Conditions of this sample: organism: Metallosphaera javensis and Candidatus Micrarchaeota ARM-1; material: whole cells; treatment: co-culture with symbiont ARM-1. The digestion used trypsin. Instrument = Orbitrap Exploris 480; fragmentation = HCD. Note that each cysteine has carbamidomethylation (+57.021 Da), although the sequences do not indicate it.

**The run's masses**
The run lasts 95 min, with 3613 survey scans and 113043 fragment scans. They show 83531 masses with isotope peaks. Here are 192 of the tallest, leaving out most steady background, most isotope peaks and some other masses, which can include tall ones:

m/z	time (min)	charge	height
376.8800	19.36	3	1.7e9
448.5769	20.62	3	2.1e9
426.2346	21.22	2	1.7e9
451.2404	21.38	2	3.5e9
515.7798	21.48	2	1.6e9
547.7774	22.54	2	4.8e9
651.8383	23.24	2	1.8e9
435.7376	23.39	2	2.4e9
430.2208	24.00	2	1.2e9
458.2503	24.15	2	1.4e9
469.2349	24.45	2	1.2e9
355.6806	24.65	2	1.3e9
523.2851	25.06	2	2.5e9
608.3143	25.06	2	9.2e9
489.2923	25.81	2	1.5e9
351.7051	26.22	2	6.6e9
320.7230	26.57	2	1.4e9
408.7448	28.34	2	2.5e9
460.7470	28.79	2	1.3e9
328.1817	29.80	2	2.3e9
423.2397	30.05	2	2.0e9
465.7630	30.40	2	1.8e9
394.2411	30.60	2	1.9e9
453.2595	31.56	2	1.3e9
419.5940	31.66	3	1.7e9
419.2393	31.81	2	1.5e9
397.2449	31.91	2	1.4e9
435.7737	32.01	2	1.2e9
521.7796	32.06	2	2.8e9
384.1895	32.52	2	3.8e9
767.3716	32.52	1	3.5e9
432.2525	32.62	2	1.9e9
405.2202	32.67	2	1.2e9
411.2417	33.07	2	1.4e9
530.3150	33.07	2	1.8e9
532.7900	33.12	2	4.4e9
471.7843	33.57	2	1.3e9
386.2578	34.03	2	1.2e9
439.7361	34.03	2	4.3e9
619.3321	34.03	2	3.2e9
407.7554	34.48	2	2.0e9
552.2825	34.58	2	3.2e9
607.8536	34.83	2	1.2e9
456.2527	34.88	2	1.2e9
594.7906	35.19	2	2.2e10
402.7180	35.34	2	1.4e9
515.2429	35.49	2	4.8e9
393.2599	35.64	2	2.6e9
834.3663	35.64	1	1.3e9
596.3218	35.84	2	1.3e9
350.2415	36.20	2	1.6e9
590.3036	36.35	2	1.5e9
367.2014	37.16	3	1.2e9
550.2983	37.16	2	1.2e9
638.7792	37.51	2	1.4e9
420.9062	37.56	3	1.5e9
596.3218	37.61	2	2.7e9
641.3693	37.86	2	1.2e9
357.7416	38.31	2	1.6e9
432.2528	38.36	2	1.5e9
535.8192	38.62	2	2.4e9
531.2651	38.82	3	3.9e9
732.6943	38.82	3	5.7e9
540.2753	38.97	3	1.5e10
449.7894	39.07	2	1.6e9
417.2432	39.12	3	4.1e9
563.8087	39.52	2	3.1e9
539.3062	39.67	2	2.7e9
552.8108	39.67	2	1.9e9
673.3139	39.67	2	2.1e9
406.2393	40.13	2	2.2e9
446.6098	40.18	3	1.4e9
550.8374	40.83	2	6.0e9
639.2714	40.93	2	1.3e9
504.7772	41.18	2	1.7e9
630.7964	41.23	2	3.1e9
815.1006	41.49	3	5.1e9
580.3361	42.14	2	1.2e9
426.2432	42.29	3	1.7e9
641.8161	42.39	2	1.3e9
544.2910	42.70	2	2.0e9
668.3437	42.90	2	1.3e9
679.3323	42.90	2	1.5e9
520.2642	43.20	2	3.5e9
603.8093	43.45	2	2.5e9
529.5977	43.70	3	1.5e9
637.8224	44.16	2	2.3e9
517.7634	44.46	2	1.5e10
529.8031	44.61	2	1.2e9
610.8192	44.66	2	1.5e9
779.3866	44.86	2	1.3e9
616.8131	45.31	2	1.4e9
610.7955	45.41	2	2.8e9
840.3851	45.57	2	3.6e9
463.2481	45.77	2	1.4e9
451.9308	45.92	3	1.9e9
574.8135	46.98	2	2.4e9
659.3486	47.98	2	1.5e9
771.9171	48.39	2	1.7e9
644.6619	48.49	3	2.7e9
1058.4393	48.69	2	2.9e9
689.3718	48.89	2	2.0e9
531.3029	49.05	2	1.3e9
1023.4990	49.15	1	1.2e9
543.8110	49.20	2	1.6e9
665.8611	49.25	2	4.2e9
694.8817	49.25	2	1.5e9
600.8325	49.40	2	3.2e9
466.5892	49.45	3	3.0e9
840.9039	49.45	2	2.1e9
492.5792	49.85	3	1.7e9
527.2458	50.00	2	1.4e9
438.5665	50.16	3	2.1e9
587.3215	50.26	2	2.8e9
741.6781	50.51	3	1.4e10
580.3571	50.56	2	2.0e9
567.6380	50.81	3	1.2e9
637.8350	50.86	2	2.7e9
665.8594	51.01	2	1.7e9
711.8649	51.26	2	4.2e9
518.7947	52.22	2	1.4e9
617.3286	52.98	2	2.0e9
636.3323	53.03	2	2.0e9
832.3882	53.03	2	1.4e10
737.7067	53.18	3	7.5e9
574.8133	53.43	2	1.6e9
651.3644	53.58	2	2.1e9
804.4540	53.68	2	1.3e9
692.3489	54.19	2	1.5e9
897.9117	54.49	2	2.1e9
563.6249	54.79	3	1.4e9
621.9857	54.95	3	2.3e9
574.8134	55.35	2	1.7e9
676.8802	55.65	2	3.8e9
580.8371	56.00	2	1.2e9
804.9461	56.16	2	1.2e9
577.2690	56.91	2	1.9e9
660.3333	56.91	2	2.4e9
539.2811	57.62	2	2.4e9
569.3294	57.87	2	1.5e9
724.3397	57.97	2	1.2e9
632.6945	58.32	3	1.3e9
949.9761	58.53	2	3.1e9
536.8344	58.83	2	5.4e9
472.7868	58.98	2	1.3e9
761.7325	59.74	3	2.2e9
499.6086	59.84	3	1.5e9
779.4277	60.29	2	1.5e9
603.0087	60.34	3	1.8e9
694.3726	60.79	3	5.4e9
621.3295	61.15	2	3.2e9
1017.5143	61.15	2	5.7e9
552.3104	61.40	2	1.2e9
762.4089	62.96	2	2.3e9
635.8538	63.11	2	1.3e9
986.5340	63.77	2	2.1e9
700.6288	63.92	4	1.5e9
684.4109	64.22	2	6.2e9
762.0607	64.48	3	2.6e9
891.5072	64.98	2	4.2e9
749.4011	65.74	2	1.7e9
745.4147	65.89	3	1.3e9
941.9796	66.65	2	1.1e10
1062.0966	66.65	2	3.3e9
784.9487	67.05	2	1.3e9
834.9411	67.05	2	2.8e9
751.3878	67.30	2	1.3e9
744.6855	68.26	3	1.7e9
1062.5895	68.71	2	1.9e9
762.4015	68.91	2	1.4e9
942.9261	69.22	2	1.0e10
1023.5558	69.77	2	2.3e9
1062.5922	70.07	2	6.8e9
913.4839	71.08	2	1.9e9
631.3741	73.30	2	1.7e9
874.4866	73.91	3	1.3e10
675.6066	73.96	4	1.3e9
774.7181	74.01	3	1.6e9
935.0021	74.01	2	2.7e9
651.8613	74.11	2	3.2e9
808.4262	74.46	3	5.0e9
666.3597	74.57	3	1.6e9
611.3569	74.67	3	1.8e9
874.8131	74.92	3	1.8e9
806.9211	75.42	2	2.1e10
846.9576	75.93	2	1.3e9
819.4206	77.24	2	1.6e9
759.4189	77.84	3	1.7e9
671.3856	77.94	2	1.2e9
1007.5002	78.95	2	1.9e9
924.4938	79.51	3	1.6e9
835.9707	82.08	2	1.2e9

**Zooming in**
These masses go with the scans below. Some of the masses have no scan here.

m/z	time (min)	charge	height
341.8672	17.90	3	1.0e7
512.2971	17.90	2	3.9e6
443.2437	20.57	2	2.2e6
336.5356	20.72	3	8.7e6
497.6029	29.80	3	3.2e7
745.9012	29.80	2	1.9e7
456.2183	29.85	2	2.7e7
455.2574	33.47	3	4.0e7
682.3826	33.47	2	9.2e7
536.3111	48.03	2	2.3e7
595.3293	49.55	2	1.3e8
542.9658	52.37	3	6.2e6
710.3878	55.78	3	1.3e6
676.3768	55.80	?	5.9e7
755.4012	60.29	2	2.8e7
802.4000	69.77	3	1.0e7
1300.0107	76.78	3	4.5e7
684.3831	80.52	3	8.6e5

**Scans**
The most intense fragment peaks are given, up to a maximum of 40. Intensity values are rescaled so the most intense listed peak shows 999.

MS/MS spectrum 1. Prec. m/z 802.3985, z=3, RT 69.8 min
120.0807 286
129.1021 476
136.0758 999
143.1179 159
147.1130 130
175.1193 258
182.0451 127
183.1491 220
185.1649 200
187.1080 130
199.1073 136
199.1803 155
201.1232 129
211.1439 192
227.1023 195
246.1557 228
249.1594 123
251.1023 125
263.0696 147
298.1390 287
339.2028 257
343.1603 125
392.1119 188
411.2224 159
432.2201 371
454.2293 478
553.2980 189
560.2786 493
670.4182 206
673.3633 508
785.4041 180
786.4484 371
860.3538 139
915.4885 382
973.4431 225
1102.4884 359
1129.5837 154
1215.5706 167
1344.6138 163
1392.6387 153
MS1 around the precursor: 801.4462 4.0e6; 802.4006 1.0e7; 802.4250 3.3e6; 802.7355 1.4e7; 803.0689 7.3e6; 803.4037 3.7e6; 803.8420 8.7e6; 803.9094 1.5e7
Top hit: TKYEDLLSYYDVELIQGEAR, 0.90
Annotated peaks:
immonium Y: 136.08
y1: 175.12
y2: 246.16
y4: 432.22
y5: 560.28
y6: 673.36
y7: 786.45
y8: 915.49
y10: 1129.58

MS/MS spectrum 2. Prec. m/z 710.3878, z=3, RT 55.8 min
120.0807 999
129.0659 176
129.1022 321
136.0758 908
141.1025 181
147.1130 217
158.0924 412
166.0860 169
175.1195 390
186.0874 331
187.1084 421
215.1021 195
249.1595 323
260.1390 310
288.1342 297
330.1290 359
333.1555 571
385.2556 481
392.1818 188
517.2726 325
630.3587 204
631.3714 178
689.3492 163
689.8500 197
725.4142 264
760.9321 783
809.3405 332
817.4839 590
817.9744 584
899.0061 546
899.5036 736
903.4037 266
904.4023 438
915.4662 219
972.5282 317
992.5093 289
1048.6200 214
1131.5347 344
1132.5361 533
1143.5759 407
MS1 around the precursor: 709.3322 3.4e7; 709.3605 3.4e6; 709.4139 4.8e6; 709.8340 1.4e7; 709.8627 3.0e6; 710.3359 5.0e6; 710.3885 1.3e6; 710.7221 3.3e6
Top hit: NAFYIASTGRPGPVVVDIPR, 0.90
Annotated peaks:
immonium F: 120.08
immonium Y: 136.08
a2: 158.09
y1: 175.12
b2: 186.09
internal VD-CO: 187.11
internal VD: 215.10
b3: 333.16
y3: 385.26
y12^2: 631.37
y14^2: 725.41
y15^2: 760.93
y16^2: 817.48
y17^2: 899.01
y17^2 iso1: 899.50
y18^2: 972.53
y10: 1048.62

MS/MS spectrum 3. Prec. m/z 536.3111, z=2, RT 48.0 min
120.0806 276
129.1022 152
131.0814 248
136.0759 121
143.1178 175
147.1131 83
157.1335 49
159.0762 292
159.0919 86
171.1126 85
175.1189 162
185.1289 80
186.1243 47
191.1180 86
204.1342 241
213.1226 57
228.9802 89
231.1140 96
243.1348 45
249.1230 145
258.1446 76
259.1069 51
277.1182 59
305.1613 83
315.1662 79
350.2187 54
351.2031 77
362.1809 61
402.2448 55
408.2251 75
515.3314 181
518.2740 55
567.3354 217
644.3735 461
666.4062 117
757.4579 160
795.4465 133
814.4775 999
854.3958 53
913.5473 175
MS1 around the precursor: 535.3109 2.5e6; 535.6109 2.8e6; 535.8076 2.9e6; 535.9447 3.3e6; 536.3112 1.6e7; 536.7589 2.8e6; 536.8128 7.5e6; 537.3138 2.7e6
Top hit: SAVGVE(+14.02)LNLR, 0.30
Annotated peaks:
a2: 131.08
internal AV-CO: 143.12
b2: 159.08
internal AV: 171.11
y1: 175.12
internal VE(+14.02): 243.13
b3: 258.14
b4: 315.17
y3: 402.24
y4: 515.33
y6: 757.46
y7: 814.48
y8: 913.55

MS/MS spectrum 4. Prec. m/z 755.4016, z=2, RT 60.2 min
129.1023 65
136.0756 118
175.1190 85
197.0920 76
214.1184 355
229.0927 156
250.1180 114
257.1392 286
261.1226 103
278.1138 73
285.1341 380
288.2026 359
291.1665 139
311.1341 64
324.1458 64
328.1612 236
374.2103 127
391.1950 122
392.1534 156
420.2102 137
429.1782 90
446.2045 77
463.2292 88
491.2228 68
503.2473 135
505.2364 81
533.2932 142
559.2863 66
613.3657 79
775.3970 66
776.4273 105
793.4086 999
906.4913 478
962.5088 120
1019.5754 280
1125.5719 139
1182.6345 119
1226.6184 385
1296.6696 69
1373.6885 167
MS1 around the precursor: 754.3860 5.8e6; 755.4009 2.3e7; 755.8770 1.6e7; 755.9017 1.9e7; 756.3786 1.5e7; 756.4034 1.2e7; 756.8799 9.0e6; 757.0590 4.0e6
Top hit: VNNYLLPYLESGK, 0.99
Annotated peaks:
y1-H2O: 129.10
immonium Y: 136.08
b2-NH3: 197.09
b2: 214.12
internal NN: 229.09
internal NY-CO: 250.12
internal PY: 261.12
internal NY: 278.11
y3: 291.17
b3-NH3: 311.13
b3: 328.16
internal NYL: 391.20
internal NNY: 392.15
y4: 420.21
a4: 463.23
b4: 491.22
internal PYLE: 503.25
internal NNYL: 505.24
y5: 533.29
y7-H2O: 775.40
y7: 793.41
y8: 906.49
y9: 1019.58
y10: 1182.63
y11: 1296.67
Likely also present: HFTYWYPLDLR [z=2] - y1 175.12, b2 285.13, y2 288.20, y5 613.37, y6 776.43, y7 962.51, y8 1125.57, y9 1226.62, y10 1373.69

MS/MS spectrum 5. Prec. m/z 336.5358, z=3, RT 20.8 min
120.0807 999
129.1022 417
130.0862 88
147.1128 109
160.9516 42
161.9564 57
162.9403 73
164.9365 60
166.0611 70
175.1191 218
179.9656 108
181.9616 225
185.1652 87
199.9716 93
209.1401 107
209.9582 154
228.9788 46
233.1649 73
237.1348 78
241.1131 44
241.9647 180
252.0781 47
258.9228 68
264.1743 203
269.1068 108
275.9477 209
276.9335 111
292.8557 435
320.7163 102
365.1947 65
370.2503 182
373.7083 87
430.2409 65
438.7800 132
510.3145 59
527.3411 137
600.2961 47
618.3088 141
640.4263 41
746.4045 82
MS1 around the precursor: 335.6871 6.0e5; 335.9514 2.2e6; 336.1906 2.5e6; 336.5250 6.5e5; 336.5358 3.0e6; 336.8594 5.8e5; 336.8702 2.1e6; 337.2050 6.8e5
Top hit: MHVIPVRR, 0.99
Annotated peaks:
y1: 175.12
a2: 241.11
y4^2: 264.17
b2: 269.11
y7^3: 292.86
y5^2: 320.72
y6^2: 370.25
y7^2: 438.78
y4-NH3: 510.31
y4: 527.34
y5: 640.43

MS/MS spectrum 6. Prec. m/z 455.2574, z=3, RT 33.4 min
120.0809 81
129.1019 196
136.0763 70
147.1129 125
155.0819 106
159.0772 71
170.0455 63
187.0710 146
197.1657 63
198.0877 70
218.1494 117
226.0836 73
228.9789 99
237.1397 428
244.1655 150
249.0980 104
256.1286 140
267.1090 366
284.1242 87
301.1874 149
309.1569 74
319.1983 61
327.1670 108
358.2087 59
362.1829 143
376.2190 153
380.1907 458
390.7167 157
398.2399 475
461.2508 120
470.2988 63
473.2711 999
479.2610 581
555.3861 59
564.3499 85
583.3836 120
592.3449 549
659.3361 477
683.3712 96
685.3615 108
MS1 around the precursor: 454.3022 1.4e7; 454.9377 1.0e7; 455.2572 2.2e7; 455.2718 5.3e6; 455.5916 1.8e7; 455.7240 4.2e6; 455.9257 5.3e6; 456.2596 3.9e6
Top hit: EHVILIGEPGTAK, 0.60; or EHIVLIGEPGTAK, 0.40
These differ by one swap of neighbours.
Annotated peaks (top candidate):
y1-H2O: 129.10
y1: 147.11
internal PG: 155.08
internal GT: 159.08
internal GE: 187.07
y2: 218.15
y5^2: 237.14
b2-H2O: 249.10
internal PGT: 256.13
b2: 267.11
internal GEP: 284.12
y3-H2O: 301.19
y3: 319.20
internal PGTA: 327.17
y4-H2O: 358.21
y4: 376.22
b4-H2O: 461.25
y5: 473.27
b4: 479.26
a5: 564.35
b5: 592.34
y7: 659.34

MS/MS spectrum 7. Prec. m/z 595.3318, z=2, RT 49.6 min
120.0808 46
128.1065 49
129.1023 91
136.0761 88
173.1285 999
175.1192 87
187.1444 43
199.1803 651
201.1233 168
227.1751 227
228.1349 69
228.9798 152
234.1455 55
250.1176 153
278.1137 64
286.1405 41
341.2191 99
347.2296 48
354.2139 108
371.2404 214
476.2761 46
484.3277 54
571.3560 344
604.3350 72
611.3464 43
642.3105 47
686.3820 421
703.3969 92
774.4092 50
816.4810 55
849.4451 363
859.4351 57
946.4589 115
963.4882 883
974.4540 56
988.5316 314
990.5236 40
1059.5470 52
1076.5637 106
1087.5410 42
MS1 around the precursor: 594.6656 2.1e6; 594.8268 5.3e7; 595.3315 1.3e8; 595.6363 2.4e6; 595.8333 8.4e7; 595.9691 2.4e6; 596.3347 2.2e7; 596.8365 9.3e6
Top hit: LLNYDSLPVR, 0.99
Annotated peaks:
immonium Y: 136.08
y1: 175.12
a2: 199.18
b2: 227.18
internal LN: 228.13
internal NY-CO: 250.12
internal NY: 278.11
b3: 341.22
y3-NH3: 354.21
y3: 371.24
y4: 484.33
y5: 571.36
y6: 686.38
y7: 849.45
y8-NH3: 946.46
y8: 963.49
y9-NH3: 1059.55
y9: 1076.56
Likely also present: TVGDIVQEISK [z=2] - b2 201.12, y2 234.15, y3 347.23, y6 703.40, y7 816.48, y9 988.53

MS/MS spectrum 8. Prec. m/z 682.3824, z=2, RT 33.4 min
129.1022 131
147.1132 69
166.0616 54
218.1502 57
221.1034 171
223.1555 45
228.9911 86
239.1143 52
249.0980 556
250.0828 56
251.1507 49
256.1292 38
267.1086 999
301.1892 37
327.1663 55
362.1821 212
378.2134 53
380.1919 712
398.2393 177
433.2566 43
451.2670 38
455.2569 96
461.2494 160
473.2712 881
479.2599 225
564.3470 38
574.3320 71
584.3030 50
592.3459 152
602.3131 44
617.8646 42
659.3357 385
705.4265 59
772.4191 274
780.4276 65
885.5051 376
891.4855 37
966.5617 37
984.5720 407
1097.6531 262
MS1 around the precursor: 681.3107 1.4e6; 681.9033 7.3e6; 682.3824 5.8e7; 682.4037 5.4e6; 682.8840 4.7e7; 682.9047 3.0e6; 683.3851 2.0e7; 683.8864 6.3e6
Top hit: EHIVLIGEPGTAK, 0.75
Annotated peaks:
y1-H2O: 129.10
y1: 147.11
y2: 218.15
internal HI-CO: 223.16
a2: 239.11
b2-H2O: 249.10
internal HI: 251.15
internal PGT: 256.13
b2: 267.11
y3-H2O: 301.19
internal PGTA: 327.17
b3-H2O: 362.18
b3: 380.19
a4: 451.27
y5-H2O: 455.26
b4-H2O: 461.25
y5: 473.27
b4: 479.26
a5: 564.35
b5-H2O: 574.33
y6-H2O: 584.30
b5: 592.35
y6: 602.31
y12^2: 617.86
y7: 659.34
b6: 705.43
y8: 772.42
y9: 885.51
b8: 891.49
y10-H2O: 966.56
y10: 984.57
y11: 1097.65

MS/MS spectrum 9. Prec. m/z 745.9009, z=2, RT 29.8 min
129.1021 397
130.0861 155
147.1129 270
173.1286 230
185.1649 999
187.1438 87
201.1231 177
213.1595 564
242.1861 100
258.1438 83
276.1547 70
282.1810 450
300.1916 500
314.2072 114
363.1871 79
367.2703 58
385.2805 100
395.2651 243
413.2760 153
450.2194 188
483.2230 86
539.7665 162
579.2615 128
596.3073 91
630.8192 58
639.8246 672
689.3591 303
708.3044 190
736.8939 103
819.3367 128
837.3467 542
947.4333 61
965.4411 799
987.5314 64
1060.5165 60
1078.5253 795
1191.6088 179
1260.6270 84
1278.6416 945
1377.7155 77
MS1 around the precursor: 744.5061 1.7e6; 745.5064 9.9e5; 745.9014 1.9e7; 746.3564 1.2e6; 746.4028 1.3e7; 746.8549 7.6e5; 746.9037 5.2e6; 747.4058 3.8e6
Top hit: none found

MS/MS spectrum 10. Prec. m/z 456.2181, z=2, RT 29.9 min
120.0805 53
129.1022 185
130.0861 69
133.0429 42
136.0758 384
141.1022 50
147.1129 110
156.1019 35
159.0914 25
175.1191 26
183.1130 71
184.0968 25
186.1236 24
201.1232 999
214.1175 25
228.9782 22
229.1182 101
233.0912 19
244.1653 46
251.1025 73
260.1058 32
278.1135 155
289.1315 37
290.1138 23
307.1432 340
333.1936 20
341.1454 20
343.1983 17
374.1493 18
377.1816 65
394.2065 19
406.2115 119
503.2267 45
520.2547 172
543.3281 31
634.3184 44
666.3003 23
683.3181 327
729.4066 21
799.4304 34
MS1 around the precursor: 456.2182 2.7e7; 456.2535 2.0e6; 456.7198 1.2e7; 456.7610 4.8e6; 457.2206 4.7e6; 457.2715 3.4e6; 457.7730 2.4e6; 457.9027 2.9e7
Top hit: DLYNVCK, 0.99
Annotated peaks:
y1-H2O: 129.10
y1-NH3: 130.09
immonium C(cam): 133.04
immonium Y: 136.08
y1: 147.11
internal NV-CO: 186.12
a2: 201.12
internal NV: 214.12
b2: 229.12
internal VC: 260.11
internal YN: 278.11
y2-H2O: 289.13
y2-NH3: 290.11
y2: 307.14
internal NVC: 374.15
internal YNV: 377.18
y3: 406.21
y4-NH3: 503.23
y4: 520.25
y5: 683.32

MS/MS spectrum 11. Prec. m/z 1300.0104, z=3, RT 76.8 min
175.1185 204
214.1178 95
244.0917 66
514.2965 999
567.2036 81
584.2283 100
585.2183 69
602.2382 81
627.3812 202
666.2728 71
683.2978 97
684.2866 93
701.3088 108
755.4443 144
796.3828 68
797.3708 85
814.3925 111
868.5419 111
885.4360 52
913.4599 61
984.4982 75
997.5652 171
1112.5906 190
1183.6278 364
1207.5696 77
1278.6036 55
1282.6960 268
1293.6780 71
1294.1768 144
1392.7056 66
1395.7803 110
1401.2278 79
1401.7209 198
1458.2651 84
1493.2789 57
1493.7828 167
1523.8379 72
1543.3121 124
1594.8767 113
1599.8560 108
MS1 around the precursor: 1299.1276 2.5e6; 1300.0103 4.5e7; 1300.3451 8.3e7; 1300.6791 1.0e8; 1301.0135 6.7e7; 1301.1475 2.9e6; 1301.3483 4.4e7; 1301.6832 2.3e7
Top hit: VNEDGSVIVAIGGTPHGQGTETAIAQLVADELQIPIER, 0.99
Annotated peaks:
y1: 175.12
b2: 214.12
internal NE: 244.09
y4: 514.30
b6-H2O: 584.23
b6-NH3: 585.22
b6: 602.24
y5: 627.38
b7-H2O: 683.30
b7-NH3: 684.29
b7: 701.31
y6: 755.44
b8-H2O: 796.38
b8-NH3: 797.37
b8: 814.39
b9: 913.46
b10: 984.50
y8: 997.57
y9: 1112.59
y10: 1183.63
y11: 1282.70
y24^2: 1293.68
y24^2 iso1: 1294.18
b15-NH3: 1392.71
y12: 1395.78
y27^2: 1401.23
y27^2 iso1: 1401.72
y29^2: 1493.28
y29^2 iso1: 1493.78
y13: 1523.84
y14: 1594.88

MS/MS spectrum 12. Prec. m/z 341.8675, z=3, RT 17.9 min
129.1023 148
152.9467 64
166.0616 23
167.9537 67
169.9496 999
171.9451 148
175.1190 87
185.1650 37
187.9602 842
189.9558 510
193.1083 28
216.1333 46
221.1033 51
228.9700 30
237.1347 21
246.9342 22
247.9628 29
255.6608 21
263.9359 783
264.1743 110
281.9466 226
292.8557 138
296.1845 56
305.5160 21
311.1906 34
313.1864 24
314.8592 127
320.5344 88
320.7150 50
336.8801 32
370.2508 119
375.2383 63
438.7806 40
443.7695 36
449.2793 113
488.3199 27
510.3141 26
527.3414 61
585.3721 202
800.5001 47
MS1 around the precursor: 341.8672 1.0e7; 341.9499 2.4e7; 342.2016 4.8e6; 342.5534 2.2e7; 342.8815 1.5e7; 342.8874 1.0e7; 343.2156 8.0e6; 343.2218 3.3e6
Relative to scan 5, this peptide measures about 16.00 Da heavier. The peaks in common include scan 5's y1, y4, y4^2, y5^2, y6^2, y7^2 and y7^3.
Top hit: M(+15.99)HVIPVRR, 0.90
Annotated peaks:
y1: 175.12
b2-CH4SO: 221.10
y4-NH3^2: 255.66
y4^2: 264.17
y7^3: 292.86
p-CH4SO^3: 320.53
y5^2: 320.72
y6^2: 370.25
y7^2: 438.78
y4-NH3: 510.31
y4: 527.34

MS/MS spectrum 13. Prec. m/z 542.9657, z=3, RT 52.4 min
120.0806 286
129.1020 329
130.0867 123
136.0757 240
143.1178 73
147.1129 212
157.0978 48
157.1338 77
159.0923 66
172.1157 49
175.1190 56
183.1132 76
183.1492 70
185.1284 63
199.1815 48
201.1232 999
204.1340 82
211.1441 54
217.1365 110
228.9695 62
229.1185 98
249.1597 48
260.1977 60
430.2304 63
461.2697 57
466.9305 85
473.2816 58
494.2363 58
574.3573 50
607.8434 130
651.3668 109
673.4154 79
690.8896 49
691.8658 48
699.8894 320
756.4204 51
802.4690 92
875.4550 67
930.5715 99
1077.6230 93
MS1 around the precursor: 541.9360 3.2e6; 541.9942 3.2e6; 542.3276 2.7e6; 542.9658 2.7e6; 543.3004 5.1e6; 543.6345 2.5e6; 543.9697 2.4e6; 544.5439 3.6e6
Top hit: DLP(+15.99)AHFKEVLNSIK, 0.45; or DLPAH(+15.99)FKEVLNSIK, 0.25
The peaks do not settle the modification site.
Annotated peaks (top candidate):
immonium F: 120.08
y1-H2O: 129.10
y1-NH3: 130.09
y1: 147.11
a2: 201.12
b2: 229.12
y2: 260.20
y4: 461.27
y12^3: 466.93
y5: 574.36
y10^2: 607.84
y6: 673.42
y12-H2O^2: 690.89
y12^2: 699.89
y13^2: 756.42
y7: 802.47
y8: 930.57
y9: 1077.62

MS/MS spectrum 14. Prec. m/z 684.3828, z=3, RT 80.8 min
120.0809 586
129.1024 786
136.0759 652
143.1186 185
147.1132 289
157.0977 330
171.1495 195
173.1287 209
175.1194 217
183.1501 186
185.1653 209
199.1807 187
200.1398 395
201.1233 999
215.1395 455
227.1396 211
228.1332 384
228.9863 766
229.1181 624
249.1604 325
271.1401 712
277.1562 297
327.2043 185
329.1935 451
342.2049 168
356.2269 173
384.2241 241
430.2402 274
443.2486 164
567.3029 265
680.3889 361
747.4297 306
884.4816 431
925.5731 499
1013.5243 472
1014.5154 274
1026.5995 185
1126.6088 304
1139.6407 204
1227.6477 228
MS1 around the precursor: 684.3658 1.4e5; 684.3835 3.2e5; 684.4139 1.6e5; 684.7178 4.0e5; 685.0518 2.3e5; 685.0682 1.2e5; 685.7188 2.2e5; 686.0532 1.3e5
Top hit: no peptide assigned

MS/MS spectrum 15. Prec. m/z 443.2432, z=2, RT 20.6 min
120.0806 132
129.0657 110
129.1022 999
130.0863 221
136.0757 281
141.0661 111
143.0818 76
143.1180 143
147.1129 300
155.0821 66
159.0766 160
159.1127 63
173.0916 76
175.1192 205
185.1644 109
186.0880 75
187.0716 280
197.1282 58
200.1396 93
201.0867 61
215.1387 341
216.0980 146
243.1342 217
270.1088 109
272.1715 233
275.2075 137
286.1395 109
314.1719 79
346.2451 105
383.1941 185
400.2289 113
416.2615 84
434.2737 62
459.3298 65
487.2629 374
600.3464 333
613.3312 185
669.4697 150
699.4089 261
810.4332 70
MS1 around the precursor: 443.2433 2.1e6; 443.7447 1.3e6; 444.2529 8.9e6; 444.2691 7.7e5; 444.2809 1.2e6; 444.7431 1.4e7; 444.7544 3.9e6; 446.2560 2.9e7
Top hit: GEVLSPQR, 0.90
Annotated peaks:
a2: 159.08
y1: 175.12
b2: 187.07
b3: 286.14
y3: 400.23
y4: 487.26
y5: 600.35
y6: 699.41

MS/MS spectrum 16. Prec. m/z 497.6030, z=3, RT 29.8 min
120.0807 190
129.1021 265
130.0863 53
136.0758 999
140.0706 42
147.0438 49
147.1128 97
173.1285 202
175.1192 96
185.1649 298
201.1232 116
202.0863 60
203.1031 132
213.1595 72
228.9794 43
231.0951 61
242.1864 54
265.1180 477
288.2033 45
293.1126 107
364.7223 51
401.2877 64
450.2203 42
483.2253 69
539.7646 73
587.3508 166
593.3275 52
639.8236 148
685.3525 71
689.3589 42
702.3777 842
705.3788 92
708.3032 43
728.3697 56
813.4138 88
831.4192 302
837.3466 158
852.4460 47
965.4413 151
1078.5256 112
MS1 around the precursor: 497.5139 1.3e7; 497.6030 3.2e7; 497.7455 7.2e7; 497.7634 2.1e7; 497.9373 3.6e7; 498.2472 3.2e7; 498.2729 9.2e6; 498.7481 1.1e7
Top hit: no peptide assigned

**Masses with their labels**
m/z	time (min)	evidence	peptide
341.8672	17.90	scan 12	M(+15.99)HVIPVRR
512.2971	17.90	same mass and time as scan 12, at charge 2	M(+15.99)HVIPVRR
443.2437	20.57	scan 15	GEVLSPQR
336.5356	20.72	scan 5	MHVIPVRR
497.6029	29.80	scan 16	unknown
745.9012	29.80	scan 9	unknown
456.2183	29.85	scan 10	DLYNVCK
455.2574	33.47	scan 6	EHVILIGEPGTAK (uncertain)
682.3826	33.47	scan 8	EHIVLIGEPGTAK (uncertain)
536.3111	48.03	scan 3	SAVGVE(+14.02)LNLR (only a guess)
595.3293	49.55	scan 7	LLNYDSLPVR
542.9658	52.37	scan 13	DLP(+15.99)AHFKEVLNSIK (only a guess)
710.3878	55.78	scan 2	NAFYIASTGRPGPVVVDIPR
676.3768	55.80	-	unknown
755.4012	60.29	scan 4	VNNYLLPYLESGK
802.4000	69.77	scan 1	TKYEDLLSYYDVELIQGEAR
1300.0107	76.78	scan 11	VNEDGSVIVAIGGTPHGQGTETAIAQLVADELQIPIER
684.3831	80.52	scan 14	unknown